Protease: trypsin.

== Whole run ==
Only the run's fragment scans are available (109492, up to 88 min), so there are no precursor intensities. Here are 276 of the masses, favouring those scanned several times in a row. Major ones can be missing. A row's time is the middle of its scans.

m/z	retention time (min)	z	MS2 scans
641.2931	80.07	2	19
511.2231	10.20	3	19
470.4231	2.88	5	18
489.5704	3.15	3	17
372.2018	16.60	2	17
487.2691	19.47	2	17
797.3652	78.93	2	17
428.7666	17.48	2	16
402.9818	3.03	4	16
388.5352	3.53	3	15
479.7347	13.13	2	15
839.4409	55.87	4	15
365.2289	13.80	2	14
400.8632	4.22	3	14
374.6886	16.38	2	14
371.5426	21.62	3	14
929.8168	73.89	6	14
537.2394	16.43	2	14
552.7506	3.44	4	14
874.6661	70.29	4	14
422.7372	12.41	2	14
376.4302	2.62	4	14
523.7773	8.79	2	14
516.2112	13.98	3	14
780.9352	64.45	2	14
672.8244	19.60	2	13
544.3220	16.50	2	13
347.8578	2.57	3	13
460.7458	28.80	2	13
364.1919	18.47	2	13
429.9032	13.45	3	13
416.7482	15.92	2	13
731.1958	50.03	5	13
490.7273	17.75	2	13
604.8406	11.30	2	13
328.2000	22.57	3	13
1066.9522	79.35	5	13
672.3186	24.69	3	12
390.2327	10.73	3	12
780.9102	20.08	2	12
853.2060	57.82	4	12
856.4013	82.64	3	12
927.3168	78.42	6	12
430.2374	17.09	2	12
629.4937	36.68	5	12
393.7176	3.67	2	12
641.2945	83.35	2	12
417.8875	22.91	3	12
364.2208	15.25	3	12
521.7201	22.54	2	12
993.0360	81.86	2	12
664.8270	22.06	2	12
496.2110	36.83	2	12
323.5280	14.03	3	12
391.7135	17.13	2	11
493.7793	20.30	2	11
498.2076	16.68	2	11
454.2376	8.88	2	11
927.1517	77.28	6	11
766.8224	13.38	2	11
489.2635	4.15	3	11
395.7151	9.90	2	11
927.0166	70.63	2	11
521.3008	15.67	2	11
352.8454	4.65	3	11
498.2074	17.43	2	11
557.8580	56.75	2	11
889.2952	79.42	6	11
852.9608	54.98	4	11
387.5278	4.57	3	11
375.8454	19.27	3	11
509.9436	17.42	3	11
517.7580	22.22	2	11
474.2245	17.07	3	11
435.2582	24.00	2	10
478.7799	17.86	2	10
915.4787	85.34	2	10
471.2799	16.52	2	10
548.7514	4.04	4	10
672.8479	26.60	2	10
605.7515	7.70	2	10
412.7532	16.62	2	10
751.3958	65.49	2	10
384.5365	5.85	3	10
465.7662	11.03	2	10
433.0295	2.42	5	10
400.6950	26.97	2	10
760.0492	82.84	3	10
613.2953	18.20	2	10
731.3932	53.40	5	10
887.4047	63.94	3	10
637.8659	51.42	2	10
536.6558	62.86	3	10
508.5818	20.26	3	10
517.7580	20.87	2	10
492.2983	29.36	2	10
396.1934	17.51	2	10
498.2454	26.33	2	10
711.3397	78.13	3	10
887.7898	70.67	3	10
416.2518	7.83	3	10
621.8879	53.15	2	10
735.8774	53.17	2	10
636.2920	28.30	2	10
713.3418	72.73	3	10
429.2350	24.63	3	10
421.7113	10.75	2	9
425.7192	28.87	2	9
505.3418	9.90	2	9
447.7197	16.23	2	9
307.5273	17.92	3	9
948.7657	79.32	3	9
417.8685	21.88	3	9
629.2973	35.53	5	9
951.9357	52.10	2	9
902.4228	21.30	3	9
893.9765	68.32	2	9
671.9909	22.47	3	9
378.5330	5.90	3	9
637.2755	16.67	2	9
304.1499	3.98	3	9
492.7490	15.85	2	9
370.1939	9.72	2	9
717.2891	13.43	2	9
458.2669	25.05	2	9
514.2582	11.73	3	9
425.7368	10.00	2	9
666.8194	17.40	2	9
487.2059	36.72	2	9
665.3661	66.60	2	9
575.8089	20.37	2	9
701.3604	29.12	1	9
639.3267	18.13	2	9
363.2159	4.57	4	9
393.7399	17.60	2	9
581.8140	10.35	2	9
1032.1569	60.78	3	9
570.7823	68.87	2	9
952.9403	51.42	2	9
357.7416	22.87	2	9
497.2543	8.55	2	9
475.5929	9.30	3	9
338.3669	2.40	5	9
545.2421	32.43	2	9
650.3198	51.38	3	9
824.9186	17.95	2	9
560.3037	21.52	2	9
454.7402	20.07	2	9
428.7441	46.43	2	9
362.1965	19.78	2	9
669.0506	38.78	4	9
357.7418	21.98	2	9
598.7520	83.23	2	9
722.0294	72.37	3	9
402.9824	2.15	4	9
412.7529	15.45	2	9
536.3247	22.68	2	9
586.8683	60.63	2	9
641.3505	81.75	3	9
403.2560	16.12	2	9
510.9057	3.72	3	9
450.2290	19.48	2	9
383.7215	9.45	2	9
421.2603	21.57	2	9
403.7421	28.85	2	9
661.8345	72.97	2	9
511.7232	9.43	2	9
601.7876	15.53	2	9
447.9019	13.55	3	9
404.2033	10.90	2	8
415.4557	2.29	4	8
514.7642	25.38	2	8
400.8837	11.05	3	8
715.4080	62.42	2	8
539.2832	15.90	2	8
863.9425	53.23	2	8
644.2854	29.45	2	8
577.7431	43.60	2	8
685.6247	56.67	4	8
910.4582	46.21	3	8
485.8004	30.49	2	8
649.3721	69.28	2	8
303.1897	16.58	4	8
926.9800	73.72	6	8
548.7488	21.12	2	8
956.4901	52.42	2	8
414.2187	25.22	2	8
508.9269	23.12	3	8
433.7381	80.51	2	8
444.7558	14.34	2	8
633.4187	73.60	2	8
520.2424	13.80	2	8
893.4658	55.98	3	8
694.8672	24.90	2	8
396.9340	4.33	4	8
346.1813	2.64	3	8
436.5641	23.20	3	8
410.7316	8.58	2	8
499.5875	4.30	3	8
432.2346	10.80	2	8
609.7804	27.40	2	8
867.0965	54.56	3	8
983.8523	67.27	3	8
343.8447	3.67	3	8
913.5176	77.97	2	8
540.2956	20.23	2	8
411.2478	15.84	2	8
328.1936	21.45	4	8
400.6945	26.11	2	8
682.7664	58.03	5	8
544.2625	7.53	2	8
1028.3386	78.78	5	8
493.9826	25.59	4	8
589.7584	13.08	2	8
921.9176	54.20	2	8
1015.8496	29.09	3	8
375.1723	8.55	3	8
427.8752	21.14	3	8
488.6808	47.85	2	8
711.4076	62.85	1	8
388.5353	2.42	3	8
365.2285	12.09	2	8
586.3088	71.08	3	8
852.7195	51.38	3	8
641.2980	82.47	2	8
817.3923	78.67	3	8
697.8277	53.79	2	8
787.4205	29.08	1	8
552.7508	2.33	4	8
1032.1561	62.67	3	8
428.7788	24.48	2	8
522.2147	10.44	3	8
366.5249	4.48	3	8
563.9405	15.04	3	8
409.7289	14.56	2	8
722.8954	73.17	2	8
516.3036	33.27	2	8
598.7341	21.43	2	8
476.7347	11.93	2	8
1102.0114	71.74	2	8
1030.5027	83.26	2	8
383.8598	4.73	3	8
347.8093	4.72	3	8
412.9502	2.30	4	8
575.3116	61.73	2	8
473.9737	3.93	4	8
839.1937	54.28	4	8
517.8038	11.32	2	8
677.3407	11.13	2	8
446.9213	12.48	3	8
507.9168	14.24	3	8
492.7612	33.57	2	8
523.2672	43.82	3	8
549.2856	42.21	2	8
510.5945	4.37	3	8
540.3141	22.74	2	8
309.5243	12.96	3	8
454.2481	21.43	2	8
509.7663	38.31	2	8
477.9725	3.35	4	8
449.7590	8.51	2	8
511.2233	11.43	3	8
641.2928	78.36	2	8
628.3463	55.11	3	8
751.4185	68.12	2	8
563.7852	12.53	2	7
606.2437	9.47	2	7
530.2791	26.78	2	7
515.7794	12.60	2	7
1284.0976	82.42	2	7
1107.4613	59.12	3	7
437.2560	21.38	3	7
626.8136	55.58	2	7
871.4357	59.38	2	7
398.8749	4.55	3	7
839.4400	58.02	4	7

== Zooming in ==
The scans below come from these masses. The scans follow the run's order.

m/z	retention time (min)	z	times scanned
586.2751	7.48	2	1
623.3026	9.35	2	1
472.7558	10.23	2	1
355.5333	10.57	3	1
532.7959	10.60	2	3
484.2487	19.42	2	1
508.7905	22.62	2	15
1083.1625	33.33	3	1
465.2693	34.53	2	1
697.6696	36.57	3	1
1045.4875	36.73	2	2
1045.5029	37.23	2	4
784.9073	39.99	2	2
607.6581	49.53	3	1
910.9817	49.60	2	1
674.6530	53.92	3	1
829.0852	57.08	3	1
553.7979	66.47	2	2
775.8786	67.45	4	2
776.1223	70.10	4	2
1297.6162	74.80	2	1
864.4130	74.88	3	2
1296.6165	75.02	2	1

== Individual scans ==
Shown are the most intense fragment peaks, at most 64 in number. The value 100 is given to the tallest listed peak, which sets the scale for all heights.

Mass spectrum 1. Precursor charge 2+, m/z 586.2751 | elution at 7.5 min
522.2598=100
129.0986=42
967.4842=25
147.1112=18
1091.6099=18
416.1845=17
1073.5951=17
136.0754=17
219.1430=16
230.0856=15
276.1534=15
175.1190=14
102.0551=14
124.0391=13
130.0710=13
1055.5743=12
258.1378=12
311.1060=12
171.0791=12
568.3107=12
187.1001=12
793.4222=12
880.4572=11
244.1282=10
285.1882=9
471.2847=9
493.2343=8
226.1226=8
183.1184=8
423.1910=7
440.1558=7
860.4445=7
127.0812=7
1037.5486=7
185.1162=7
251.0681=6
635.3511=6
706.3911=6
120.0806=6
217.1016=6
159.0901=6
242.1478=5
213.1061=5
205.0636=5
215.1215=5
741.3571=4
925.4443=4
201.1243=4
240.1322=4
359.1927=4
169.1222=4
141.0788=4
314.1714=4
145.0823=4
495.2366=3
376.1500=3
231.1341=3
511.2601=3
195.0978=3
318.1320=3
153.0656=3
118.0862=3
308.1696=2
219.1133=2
Ions assigned: y1+ 175.1190; y4+ 522.2598; y5+ 635.3511; y6+ 706.3911; y7+ 793.4222; y8+ 880.4572; y9+ 967.4842; b2+ 205.0636; int SSAI 359.1927; Imm-Y 136.0754
Potential peptides:
#1 GM(+15.99)SSSAIPYSR (99%)

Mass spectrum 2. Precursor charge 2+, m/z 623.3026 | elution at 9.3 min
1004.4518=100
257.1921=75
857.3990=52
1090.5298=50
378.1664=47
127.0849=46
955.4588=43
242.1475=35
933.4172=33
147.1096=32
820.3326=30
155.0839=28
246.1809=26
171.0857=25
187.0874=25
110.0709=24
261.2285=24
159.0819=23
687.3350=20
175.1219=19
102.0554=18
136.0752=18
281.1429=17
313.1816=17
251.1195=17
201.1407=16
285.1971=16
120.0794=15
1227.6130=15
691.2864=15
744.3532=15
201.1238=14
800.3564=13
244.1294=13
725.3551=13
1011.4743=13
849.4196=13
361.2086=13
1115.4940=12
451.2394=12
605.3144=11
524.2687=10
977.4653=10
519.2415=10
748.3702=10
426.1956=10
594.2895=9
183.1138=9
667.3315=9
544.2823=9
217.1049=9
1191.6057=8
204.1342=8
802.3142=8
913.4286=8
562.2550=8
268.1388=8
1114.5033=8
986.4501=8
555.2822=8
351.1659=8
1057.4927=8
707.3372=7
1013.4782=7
Ions assigned: y1+ 175.1219; y4+ 562.2550; y5+ 691.2864; y6+ 820.3326; y7+ 933.4172; y8+ 1004.4518; b2+ 242.1475; b3+ 313.1816; y6-H2O+ 802.3142; y8-H2O+ 986.4501; y9-H2O+ 1114.5033; y9-NH3+ 1115.4940; b6-NH3+ 667.3315; a3+ 285.1971; Imm-E 102.0554
Potential peptides:
#1 LQALEEEEER (99%)

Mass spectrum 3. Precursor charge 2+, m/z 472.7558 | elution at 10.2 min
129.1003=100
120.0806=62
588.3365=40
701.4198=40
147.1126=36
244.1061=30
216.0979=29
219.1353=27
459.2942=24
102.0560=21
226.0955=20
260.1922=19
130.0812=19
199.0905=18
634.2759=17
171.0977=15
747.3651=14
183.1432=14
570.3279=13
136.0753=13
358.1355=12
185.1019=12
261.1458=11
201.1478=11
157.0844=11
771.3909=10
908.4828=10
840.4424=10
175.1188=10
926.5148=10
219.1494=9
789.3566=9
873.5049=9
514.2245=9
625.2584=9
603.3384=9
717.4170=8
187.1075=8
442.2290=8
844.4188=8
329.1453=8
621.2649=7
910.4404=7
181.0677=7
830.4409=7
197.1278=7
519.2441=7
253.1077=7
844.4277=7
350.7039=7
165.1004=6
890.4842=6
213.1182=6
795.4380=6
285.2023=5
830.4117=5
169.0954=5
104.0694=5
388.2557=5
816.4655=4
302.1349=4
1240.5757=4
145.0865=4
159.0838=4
Ions assigned: y1+ 147.1126; y3+ 388.2557; y4+ 459.2942; y5+ 588.3365; y6+ 701.4198; y5-H2O+ 570.3279; a2+ 216.0979; int EAQ 329.1453; int LEAQ 442.2290; Imm-E 102.0560
Potential peptides:
#1 NELEAQLK (99%)

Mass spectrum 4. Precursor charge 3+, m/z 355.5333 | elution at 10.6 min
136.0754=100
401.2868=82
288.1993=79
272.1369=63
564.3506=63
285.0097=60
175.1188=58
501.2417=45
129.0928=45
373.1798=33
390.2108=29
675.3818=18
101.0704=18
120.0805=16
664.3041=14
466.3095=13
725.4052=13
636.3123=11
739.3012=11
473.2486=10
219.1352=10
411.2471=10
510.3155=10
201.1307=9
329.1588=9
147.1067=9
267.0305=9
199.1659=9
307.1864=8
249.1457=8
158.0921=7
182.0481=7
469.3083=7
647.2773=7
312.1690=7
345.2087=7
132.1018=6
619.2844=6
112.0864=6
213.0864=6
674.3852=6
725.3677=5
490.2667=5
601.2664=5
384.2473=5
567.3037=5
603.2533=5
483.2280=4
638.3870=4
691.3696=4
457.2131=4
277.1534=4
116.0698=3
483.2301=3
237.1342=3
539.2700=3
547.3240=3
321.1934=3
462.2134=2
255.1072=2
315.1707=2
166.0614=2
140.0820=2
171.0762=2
Ions assigned: y1+ 175.1188; y2+ 288.1993; y3+ 401.2868; y4+ 564.3506; b2+ 272.1369; b3+ 373.1798; b4+ 501.2417; b5+ 664.3041; y1-NH3+ 158.0921; y4-NH3+ 547.3240; y5-NH3+ 675.3818; b2-NH3+ 255.1072; b4-H2O+ 483.2301; b5-NH3+ 647.2773; a4+ 473.2486; a5+ 636.3123; int YL 277.1534; Imm-Q 101.0704; Imm-R-NH3 112.0864; Imm-Y 136.0754
Potential peptides:
#1 RDTQYLLR (99%)

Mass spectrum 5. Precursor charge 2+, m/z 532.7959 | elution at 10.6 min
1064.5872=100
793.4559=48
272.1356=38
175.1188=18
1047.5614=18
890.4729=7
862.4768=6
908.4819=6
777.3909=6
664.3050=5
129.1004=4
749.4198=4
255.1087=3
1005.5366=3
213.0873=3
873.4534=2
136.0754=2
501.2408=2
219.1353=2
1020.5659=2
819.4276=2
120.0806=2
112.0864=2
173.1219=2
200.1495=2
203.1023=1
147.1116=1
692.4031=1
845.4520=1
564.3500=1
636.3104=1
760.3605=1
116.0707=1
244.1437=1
Same neutral mass as scan 4, at another charge and at about the same time. The peaks in common include that scan's b2+, b4+, b5+, y1+ and y4+.
Ions assigned: y1+ 175.1188; y4+ 564.3500; y5+ 692.4031; y6+ 793.4559; y7+ 908.4819; b2+ 272.1356; b4+ 501.2408; b5+ 664.3050; b6+ 777.3909; b7+ 890.4729; b2-NH3+ 255.1087; b6-NH3+ 760.3605; b7-NH3+ 873.4534; a5+ 636.3104; a7+ 862.4768; p+ 1064.5872; Imm-R-NH3 112.0864; Imm-Y 136.0754
Potential peptides:
#1 RDTQYLLR (99%)

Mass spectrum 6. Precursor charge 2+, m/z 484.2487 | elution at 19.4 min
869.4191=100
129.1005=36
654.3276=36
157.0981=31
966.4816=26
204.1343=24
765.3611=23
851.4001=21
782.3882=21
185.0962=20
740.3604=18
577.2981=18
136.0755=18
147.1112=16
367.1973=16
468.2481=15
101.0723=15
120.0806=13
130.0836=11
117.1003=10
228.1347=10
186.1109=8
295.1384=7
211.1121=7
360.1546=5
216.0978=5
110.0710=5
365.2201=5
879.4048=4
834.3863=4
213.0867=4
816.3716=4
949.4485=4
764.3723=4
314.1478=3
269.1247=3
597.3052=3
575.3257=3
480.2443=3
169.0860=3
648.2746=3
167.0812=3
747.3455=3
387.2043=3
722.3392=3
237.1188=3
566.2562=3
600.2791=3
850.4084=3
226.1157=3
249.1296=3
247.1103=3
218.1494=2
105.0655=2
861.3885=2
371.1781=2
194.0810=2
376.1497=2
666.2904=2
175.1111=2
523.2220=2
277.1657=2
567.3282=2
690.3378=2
Ions assigned: y1+ 147.1112; y2+ 218.1494; y3+ 365.2201; y4+ 480.2443; y5+ 577.2981; y6+ 740.3604; b2+ 228.1347; y1-H2O+ 129.1005; y7-H2O+ 850.4084; y7-NH3+ 851.4001; int PDF 360.1546; int YPD 376.1497; int YPDF 523.2220; Imm-Q 101.0723; Imm-F 120.0806; Imm-Y 136.0755
Potential peptides:
#1 VQYPDFAK (99%)

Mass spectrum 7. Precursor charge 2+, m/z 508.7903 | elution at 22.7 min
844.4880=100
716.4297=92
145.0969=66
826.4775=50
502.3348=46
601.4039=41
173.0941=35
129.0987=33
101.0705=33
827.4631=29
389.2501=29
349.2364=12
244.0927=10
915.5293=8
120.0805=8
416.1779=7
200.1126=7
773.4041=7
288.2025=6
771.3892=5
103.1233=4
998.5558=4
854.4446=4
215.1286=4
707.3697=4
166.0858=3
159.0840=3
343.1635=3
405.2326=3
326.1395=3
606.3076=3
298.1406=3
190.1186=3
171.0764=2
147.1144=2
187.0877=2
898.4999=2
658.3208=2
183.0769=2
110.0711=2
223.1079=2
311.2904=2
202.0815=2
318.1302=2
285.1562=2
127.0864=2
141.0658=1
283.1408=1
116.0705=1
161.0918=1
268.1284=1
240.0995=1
Ions assigned: y2+ 288.2025; y3+ 389.2501; y4+ 502.3348; y5+ 601.4039; y6+ 716.4297; y7+ 844.4880; y8+ 915.5293; b2+ 173.0941; b4+ 416.1779; y7-H2O+ 826.4775; y7-NH3+ 827.4631; y8-NH3+ 898.4999; b3-H2O+ 283.1408; a2+ 145.0969; int QD 244.0927; int QDV 343.1635; Imm-Q 101.0705
Potential peptides:
#1 TAQDVLTIR (99%)

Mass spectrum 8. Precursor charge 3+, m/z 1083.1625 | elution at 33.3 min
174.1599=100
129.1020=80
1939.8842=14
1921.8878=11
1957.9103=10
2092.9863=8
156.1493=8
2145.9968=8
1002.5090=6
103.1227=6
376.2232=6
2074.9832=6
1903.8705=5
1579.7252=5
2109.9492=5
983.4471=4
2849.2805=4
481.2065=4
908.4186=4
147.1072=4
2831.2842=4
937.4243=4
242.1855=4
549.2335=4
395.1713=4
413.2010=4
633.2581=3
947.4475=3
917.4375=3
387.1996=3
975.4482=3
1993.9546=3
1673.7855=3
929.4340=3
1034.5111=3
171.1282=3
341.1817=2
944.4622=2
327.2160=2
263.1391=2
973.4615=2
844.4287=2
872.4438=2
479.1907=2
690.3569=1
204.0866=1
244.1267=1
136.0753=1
Ions assigned: none made
Potential peptides: not identified

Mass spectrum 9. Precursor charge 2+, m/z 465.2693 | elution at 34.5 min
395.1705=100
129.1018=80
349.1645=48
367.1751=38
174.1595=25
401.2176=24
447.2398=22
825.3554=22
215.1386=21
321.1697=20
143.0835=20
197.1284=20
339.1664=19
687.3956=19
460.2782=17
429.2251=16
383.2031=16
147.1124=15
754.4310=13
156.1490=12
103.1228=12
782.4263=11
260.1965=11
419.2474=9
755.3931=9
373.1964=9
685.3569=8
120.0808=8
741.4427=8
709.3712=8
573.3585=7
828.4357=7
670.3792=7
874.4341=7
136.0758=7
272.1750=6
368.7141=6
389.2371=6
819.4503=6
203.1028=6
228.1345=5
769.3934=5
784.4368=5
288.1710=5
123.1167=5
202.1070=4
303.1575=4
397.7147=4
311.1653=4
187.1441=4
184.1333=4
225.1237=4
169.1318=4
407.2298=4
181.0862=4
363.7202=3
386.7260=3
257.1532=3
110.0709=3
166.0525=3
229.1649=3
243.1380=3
Ions assigned: y1+ 147.1124; y2+ 260.1965; y3+ 389.2371; y4+ 460.2782; y5+ 573.3585; y6+ 687.3956; b2+ 243.1380; y1-H2O+ 129.1018; y6-NH3+ 670.3792; b2-H2O+ 225.1237; b3-H2O+ 339.1664; a2+ 215.1386
Potential peptides:
#1 ELNLAELK (99%)

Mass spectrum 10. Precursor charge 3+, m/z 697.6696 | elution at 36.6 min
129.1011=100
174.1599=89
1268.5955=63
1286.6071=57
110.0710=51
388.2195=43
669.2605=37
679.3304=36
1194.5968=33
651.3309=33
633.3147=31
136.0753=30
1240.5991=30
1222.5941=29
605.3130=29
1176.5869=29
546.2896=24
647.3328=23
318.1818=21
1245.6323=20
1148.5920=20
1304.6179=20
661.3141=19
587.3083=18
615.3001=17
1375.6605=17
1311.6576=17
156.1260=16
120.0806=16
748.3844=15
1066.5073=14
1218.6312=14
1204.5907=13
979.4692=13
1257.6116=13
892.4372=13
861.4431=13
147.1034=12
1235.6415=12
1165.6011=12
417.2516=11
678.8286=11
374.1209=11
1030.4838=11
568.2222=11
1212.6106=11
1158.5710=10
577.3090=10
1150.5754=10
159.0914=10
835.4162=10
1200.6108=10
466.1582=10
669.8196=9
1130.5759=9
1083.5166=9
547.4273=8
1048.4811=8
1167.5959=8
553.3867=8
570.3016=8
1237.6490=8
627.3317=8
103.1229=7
Ions assigned: y4+ 388.2195; y6+ 546.2896; y7+ 647.3328; y8+ 748.3844; y9+ 835.4162; y10+ 892.4372; y11+ 979.4692; y12+ 1066.5073; b3+ 318.1818; b4+ 417.2516; b8+ 861.4431; y1-H2O+ 129.1011; Imm-F 120.0806; Imm-Y 136.0753
Potential peptides:
#1 FGIVVETDYSSGSTTGTPGSK selected as M+1 (99%)

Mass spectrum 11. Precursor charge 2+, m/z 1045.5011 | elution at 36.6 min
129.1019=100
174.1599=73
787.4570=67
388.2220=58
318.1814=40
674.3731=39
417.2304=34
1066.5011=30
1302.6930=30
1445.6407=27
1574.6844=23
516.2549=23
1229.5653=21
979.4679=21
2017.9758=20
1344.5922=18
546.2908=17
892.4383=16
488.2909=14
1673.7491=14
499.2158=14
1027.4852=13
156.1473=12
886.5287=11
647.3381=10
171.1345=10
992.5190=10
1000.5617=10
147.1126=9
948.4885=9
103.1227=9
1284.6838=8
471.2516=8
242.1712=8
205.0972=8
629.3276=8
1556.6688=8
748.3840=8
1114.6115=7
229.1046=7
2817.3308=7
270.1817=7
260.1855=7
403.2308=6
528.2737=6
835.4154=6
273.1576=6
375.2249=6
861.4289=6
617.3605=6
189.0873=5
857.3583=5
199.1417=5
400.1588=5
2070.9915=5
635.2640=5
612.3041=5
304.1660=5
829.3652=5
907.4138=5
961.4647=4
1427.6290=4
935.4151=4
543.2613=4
Ions assigned: y1+ 147.1126; y4+ 388.2220; y6+ 546.2908; y7+ 647.3381; y8+ 748.3840; y9+ 835.4154; y10+ 892.4383; y11+ 979.4679; y12+ 1066.5011; y13+ 1229.5653; y14+ 1344.5922; y15+ 1445.6407; y16+ 1574.6844; y17+ 1673.7491; b2+ 205.0972; b3+ 318.1814; b8+ 861.4289; y1-H2O+ 129.1019; y3-H2O+ 273.1576; y5-H2O+ 471.2516; y6-H2O+ 528.2737; y7-H2O+ 629.3276; y11-H2O+ 961.4647; y15-H2O+ 1427.6290; y16-H2O+ 1556.6688; int GIV 270.1817
Potential peptides:
#1 FGIVVETDYSSGSTTGTPGSK (99%)

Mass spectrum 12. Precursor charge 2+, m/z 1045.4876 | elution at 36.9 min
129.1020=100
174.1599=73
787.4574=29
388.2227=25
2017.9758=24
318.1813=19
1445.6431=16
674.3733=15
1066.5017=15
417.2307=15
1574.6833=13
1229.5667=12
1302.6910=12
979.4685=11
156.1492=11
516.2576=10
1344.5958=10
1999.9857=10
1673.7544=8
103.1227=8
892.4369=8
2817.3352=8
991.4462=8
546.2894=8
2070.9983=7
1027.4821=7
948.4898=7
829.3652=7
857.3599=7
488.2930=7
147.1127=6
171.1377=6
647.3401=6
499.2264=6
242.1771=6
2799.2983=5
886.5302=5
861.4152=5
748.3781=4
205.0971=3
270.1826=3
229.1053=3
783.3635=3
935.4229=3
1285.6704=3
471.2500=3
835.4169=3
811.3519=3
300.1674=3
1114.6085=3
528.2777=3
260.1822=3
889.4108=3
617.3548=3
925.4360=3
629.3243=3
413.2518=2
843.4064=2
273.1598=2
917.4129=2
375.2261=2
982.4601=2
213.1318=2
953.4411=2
The same precursor as scan 11 and at about the same time. The peaks in common include scan 11's y10+, y11+, y12+, y13+, y14+, y15+, y16+ and y17+.
Ions assigned: y1+ 147.1127; y4+ 388.2227; y6+ 546.2894; y7+ 647.3401; y8+ 748.3781; y9+ 835.4169; y10+ 892.4369; y11+ 979.4685; y12+ 1066.5017; y13+ 1229.5667; y14+ 1344.5958; y15+ 1445.6431; y16+ 1574.6833; y17+ 1673.7544; b2+ 205.0971; b3+ 318.1813; y1-H2O+ 129.1020; y3-H2O+ 273.1598; y6-H2O+ 528.2777; y7-H2O+ 629.3243; b3-H2O+ 300.1674; int GIV 270.1826
Potential peptides:
#1 FGIVVETDYSSGSTTGTPGSK (90%)

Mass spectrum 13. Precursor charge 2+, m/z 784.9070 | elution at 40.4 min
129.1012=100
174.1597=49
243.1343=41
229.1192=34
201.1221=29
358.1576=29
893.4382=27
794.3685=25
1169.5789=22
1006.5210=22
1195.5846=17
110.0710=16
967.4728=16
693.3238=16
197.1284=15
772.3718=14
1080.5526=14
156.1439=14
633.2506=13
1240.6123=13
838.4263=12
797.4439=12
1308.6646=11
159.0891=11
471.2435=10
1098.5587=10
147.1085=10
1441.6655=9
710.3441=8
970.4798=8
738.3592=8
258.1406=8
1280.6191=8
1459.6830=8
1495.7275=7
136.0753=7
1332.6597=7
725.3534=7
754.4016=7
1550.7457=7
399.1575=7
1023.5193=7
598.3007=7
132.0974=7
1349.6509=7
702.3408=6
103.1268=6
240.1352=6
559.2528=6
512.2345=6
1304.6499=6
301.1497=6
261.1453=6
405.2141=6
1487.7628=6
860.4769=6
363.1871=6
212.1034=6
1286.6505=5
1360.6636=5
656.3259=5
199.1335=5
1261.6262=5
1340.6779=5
Ions assigned: y3+ 363.1871; y6+ 693.3238; y7+ 794.3685; y8+ 893.4382; y9+ 1006.5210; y10+ 1169.5789; y11+ 1240.6123; y12++ 656.3259; b3+ 258.1406; b3-H2O+ 240.1352; a2+ 129.1012; int GTAA 301.1497; Imm-Y 136.0753; Imm-W 159.0891
Potential peptides:
#1 VGTAAYLVTGSWSEK (90%)

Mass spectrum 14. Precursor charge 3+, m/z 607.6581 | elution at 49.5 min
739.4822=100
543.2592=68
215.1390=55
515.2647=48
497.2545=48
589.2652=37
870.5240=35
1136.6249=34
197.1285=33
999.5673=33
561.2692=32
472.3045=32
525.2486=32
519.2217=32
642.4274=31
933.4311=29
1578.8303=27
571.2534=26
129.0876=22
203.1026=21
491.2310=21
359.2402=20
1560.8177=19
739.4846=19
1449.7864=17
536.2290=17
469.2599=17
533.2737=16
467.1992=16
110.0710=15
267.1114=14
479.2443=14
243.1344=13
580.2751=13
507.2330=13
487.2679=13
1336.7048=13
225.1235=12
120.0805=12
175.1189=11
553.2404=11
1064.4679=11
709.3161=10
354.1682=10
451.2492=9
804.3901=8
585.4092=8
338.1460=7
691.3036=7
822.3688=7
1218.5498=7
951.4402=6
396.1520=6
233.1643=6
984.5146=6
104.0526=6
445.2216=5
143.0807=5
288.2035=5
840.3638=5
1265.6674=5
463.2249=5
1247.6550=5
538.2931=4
Ions assigned: y1+ 175.1189; y2+ 288.2035; y3+ 359.2402; y5+ 585.4092; y6+ 642.4274; y7+ 739.4822; y8+ 870.5240; y9+ 999.5673; y10+ 1136.6249; y11+ 1265.6674; y12+ 1336.7048; y13+ 1449.7864; y14+ 1578.8303; b2+ 243.1344; b8+ 951.4402; y11-H2O+ 1247.6550; y14-H2O+ 1560.8177; b2-H2O+ 225.1235; b3-H2O+ 354.1682; b5-H2O+ 538.2931; b7-H2O+ 804.3901; b8-H2O+ 933.4311; b9-H2O+ 1064.4679; b11-H2O+ 1218.5498; a2+ 215.1390; int EH 267.1114; int AEH 338.1460; int EHE 396.1520; Imm-M 104.0526; Imm-H 110.0710
Potential peptides:
#1 EIELAEHEMPGLIAIR (99%)

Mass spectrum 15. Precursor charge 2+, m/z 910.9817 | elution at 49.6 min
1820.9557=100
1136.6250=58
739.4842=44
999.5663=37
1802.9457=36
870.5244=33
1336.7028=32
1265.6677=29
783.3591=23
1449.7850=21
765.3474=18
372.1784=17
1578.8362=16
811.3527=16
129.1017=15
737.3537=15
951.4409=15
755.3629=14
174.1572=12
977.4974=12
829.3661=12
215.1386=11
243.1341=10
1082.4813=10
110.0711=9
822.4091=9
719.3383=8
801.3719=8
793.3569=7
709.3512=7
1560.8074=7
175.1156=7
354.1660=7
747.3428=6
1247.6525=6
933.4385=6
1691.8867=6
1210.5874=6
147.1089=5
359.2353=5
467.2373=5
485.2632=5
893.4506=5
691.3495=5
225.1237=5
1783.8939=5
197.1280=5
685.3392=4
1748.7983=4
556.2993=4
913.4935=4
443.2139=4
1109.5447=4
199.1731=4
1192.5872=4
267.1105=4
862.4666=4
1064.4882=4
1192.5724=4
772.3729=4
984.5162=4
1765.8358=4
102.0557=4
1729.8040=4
Same neutral mass as scan 14, at another charge and at about the same time. Shared peaks include that scan's y7+, y8+, y9+, y10+, y11+, y12+, y13+ and y14+.
Ions assigned: y1+ 175.1156; y3+ 359.2353; y7+ 739.4842; y8+ 870.5244; y9+ 999.5663; y10+ 1136.6250; y11+ 1265.6677; y12+ 1336.7028; y13+ 1449.7850; y14+ 1578.8362; b2+ 243.1341; b3+ 372.1784; b4+ 485.2632; b5+ 556.2993; b6+ 685.3392; b7+ 822.4091; b8+ 951.4409; b9+ 1082.4813; y11-H2O+ 1247.6525; y14-H2O+ 1560.8074; b2-H2O+ 225.1237; b3-H2O+ 354.1660; b8-H2O+ 933.4385; a1+ 102.0557; a2+ 215.1386; p+ 1820.9557; int EH 267.1105; int ELAE 443.2139; Imm-H 110.0711
Potential peptides:
#1 EIELAEHEMPGLIAIR (99%)

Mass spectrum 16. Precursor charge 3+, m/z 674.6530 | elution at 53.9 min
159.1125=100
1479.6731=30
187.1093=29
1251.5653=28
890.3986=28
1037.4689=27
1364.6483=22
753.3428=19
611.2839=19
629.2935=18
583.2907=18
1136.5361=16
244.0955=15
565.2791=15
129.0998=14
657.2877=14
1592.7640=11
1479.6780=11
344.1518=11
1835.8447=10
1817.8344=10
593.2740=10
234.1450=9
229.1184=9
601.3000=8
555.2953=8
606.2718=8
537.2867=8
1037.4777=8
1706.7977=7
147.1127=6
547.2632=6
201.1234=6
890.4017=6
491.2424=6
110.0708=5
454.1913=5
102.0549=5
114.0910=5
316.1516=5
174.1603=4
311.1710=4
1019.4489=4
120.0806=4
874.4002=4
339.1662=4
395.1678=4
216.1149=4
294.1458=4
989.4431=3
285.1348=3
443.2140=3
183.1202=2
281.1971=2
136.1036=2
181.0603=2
Ions assigned: y1+ 147.1127; y2+ 234.1450; y4+ 491.2424; y5+ 606.2718; y6+ 753.3428; y7+ 890.4017; y8+ 1037.4689; y9+ 1136.5361; y10+ 1251.5653; y11+ 1364.6483; y12+ 1479.6731; y13+ 1592.7640; y14+ 1706.7977; y15+ 1835.8447; b2+ 187.1093; b3+ 316.1516; y8-H2O+ 1019.4489; y15-H2O+ 1817.8344; a2+ 159.1125; int VE-CO 201.1234; int VE 229.1184; int FH 285.1348; int DLDV 443.2140; Imm-E 102.0549; Imm-H 110.0708; Imm-F 120.0806
Potential peptides:
#1 SVENIDLDVFHFDEQSK (99%)

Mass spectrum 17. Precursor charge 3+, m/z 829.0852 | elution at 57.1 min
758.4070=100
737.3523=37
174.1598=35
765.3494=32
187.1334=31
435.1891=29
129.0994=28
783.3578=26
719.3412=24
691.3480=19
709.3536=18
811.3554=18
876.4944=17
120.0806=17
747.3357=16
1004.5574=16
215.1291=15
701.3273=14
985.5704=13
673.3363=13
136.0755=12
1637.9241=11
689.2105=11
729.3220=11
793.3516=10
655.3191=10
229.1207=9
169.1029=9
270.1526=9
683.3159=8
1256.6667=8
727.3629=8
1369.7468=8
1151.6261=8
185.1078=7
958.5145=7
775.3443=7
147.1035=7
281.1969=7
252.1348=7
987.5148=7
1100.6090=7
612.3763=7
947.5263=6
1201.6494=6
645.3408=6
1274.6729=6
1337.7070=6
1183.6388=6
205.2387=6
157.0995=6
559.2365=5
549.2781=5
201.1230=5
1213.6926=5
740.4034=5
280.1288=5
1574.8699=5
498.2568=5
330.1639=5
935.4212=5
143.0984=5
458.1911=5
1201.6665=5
Ions assigned: y9+ 876.4944; y10+ 947.5263; y11+ 1004.5574; y12+ 1151.6261; y14+ 1337.7070; b2+ 229.1207; b10+ 935.4212; y11-NH3+ 987.5148; a2+ 201.1230; Imm-F 120.0806; Imm-Y 136.0755
Potential peptides:
#1 VEYGSGPTSGLVGEFGAGGFQAGVIK selected as M+1 (90%)

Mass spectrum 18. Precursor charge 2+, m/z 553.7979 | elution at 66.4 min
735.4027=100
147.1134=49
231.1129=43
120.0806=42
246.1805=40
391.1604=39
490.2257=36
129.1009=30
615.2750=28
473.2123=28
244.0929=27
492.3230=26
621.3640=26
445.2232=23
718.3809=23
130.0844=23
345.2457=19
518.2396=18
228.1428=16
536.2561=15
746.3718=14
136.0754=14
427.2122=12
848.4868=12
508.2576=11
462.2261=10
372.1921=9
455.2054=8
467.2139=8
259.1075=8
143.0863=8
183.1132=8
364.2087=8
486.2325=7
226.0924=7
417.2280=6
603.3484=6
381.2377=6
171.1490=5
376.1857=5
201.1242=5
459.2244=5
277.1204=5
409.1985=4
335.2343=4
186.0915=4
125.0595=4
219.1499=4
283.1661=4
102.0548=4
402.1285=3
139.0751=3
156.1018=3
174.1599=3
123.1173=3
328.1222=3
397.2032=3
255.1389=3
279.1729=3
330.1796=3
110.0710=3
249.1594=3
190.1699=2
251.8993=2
Ions assigned: y1+ 147.1134; y2+ 246.1805; y3+ 345.2457; y4+ 492.3230; y5+ 621.3640; y6+ 735.4027; y7+ 848.4868; b2+ 259.1075; b3+ 372.1921; b4+ 486.2325; b5+ 615.2750; y1-H2O+ 129.1009; y1-NH3+ 130.0844; y5-H2O+ 603.3484; y6-NH3+ 718.3809; a2+ 231.1129; int NE 244.0929; int EF 277.1204; int EFV 376.1857; int NEF 391.1604; int NEFV 490.2257; Imm-E 102.0548; Imm-F 120.0806
Potential peptides:
#1 (-17.03)-QFINEFVVK (99%)

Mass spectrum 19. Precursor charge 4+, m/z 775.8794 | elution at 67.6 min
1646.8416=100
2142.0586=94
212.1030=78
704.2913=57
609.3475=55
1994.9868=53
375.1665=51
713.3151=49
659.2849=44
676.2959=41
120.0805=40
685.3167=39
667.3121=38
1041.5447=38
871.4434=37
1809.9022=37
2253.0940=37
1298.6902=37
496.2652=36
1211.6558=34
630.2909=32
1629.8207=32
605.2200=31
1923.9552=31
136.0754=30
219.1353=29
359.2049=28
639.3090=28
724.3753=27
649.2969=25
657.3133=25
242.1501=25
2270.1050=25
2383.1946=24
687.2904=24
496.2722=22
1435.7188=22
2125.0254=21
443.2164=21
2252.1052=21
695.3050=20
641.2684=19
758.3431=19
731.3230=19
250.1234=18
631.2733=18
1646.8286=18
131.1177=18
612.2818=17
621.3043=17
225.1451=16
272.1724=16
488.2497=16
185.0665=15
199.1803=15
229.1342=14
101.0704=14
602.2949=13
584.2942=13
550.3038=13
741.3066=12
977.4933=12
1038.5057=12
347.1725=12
Ions assigned: y2+ 272.1724; y3+ 359.2049; y4+ 496.2652; y5+ 609.3475; y6+ 724.3753; y7+ 871.4434; y9+ 1041.5447; y11+ 1211.6558; y12+ 1298.6902; y15+ 1646.8416; y16+ 1809.9022; y17+ 1923.9552; y18+ 1994.9868; y19+ 2142.0586; y20+ 2270.1050; y21+ 2383.1946; b5+ 605.2200; y15-NH3+ 1629.8207; y19-NH3+ 2125.0254; y20-H2O+ 2252.1052; y20-NH3+ 2253.0940; int PN 212.1030; int LQ 242.1501; int QFA 347.1725; int PNY 375.1665; int PNYI 488.2497; Imm-Q 101.0704; Imm-F 120.0805; Imm-Y 136.0754
Potential peptides:
#1 DDPNYILQFANYPNHSGLGLFDIHSPR (99%)

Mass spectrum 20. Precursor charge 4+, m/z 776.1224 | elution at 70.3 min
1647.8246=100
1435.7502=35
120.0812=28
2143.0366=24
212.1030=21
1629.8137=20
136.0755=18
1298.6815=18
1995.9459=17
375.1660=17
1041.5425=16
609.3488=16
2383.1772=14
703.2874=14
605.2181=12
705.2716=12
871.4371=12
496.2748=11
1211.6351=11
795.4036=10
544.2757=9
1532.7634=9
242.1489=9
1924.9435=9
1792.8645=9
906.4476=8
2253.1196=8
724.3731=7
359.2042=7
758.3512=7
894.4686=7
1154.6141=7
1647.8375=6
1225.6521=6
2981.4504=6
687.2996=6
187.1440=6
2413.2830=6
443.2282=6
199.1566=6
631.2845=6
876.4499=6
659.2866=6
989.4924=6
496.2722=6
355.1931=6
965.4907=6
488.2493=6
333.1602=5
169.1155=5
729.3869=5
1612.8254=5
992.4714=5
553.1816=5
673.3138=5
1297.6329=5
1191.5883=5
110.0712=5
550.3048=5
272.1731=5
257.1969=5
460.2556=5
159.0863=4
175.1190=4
Against scan 19, the neutral mass is about 0.97 Da heavier. The peaks in common include that scan's y3+, y4+, y5+, y6+, y7+, y9+, y11+ and y12+. Shifted by that mass: scan 19's y15+ to 1647.8246, y17+ to 1924.9435, y18+ to 1995.9459, y19+ to 2143.0366.
Ions assigned: y1+ 175.1190; y2+ 272.1731; y3+ 359.2042; y4+ 496.2722; y5+ 609.3488; y6+ 724.3731; y7+ 871.4371; y9+ 1041.5425; y10+ 1154.6141; y11+ 1211.6351; y12+ 1298.6815; y13+ 1435.7502; y15+ 1647.8246; y17+ 1924.9435; y18+ 1995.9459; y19+ 2143.0366; y21+++ 795.4036; b5+ 605.2181; y14-H2O+ 1532.7634; y15-H2O+ 1629.8137; y16-H2O+ 1792.8645; y18-H2O++ 989.4924; y20-H2O+ 2253.1196; int PN 212.1030; int LQ 242.1489; int PNY 375.1660; int LQFA 460.2556; int PNYI 488.2493; Imm-H 110.0712; Imm-F 120.0812; Imm-Y 136.0755
Potential peptides:
#1 DDPNYILQFANYPN(+0.98)HSGLGLFDIHSPR (80%)
#2 DDPNYILQFAN(+0.98)YPNHSGLGLFDIHSPR (15%)

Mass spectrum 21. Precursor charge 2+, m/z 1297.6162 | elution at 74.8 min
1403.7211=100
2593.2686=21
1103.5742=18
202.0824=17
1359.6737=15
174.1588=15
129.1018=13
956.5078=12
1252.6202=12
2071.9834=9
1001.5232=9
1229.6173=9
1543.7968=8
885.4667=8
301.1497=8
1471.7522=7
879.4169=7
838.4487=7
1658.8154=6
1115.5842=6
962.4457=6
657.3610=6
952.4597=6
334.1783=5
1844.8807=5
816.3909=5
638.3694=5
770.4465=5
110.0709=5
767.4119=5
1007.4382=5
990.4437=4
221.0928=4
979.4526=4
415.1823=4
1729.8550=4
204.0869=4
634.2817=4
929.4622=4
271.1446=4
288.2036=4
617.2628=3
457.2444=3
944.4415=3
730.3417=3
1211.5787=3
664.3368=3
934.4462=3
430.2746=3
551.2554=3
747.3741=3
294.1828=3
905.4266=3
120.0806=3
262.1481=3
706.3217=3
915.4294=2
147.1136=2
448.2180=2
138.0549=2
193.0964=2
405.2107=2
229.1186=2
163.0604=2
Ions assigned: y2+ 288.2036; y4+ 430.2746; y6+ 638.3694; y7+ 767.4119; y8+ 838.4487; y9+ 1001.5232; y11+ 1229.6173; y13+ 1471.7522; y19+ 2071.9834; b2+ 221.0928; b3+ 334.1783; b4+ 405.2107; b6-H2O+ 617.2628; b7-H2O+ 730.3417; a2+ 193.0964; Imm-H 110.0709
Potential peptides:
#1 GYLADDIDADAIEDIYAEAHAAIR selected as M+3 (99%)

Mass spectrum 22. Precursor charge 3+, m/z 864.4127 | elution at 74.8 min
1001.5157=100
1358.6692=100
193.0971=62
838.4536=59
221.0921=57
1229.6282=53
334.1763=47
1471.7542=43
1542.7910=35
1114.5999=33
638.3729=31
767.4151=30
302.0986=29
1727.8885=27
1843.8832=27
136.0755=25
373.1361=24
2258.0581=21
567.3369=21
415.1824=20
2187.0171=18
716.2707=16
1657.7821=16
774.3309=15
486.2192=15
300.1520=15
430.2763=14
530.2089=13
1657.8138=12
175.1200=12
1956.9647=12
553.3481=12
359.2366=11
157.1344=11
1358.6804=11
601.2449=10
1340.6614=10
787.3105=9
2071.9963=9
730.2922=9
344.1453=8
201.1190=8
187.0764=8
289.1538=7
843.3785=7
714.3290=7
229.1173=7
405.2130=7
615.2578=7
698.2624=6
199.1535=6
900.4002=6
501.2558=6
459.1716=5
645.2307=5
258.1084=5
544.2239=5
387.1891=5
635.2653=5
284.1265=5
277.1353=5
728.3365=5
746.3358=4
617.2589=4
Ions assigned: y1+ 175.1200; y3+ 359.2366; y4+ 430.2763; y5+ 567.3369; y6+ 638.3729; y7+ 767.4151; y8+ 838.4536; y9+ 1001.5157; y10+ 1114.5999; y11+ 1229.6282; y12+ 1358.6692; y13+ 1471.7542; y14+ 1542.7910; y15+ 1657.8138; y17+ 1843.8832; y18+ 1956.9647; y19+ 2071.9963; y20+ 2187.0171; y21+ 2258.0581; b2+ 221.0921; b3+ 334.1763; b4+ 405.2130; b6+ 635.2653; y12-H2O+ 1340.6614; b6-H2O+ 617.2589; a2+ 193.0971; int DI 229.1173; int ADA 258.1084; int ADD 302.0986; int DDI 344.1453; int DADA 373.1361; int LADD 415.1824; int DDID 459.1716; Imm-Y 136.0755
Potential peptides:
#1 GYLADDIDADAIEDIYAEAHAAIR (99%)

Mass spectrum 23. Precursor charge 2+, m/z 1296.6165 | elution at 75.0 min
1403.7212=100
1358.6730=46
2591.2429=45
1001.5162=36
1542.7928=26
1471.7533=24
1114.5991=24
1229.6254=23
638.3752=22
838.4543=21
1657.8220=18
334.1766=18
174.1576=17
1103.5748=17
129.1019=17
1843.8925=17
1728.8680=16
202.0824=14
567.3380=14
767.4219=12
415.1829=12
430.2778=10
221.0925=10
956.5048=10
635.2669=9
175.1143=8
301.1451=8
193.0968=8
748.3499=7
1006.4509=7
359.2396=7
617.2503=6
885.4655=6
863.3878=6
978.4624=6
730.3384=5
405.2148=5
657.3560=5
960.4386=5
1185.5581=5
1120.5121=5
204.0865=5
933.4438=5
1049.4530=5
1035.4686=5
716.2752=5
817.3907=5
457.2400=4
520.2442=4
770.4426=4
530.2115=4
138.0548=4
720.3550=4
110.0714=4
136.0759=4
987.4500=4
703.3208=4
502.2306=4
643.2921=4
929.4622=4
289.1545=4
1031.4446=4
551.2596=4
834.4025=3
Ions assigned: y3+ 359.2396; y4+ 430.2778; y5+ 567.3380; y6+ 638.3752; y7+ 767.4219; y8+ 838.4543; y9+ 1001.5162; y10+ 1114.5991; y11+ 1229.6254; y12+ 1358.6730; y13+ 1471.7533; y14+ 1542.7928; y15+ 1657.8220; y16+ 1728.8680; y17+ 1843.8925; b2+ 221.0925; b3+ 334.1766; b4+ 405.2148; b5+ 520.2442; b6+ 635.2669; b7+ 748.3499; b8+ 863.3878; b10+ 1049.4530; b5-H2O+ 502.2306; b6-H2O+ 617.2503; b7-H2O+ 730.3384; b10-H2O+ 1031.4446; a2+ 193.0968; a7+ 720.3550; p+ 2591.2429; int LADD 415.1829; Imm-H 110.0714; Imm-Y 136.0759
Potential peptides:
#1 GYLADDIDADAIEDIYAEAHAAIR selected as M+1 (99%)

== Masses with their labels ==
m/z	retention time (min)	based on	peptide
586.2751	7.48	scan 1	GM(+15.99)SSSAIPYSR
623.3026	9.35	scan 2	LQALEEEEER
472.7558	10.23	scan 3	NELEAQLK
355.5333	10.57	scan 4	RDTQYLLR
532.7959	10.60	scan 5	RDTQYLLR
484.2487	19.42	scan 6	VQYPDFAK
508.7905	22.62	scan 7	TAQDVLTIR
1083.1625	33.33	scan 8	unknown
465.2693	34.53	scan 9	ELNLAELK
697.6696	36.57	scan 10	FGIVVETDYSSGSTTGTPGSK selected as M+1
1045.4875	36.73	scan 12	FGIVVETDYSSGSTTGTPGSK
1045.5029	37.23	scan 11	FGIVVETDYSSGSTTGTPGSK
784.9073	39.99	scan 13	VGTAAYLVTGSWSEK
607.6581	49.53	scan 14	EIELAEHEMPGLIAIR
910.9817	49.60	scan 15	EIELAEHEMPGLIAIR
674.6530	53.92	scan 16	SVENIDLDVFHFDEQSK
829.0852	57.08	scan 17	VEYGSGPTSGLVGEFGAGGFQAGVIK selected as M+1
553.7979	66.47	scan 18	(-17.03)-QFINEFVVK
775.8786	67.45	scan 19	DDPNYILQFANYPNHSGLGLFDIHSPR
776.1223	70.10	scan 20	DDPNYILQFANYPN(+0.98)HSGLGLFDIHSPR (site uncertain)
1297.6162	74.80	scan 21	GYLADDIDADAIEDIYAEAHAAIR selected as M+3
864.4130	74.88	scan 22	GYLADDIDADAIEDIYAEAHAAIR
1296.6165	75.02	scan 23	GYLADDIDADAIEDIYAEAHAAIR selected as M+1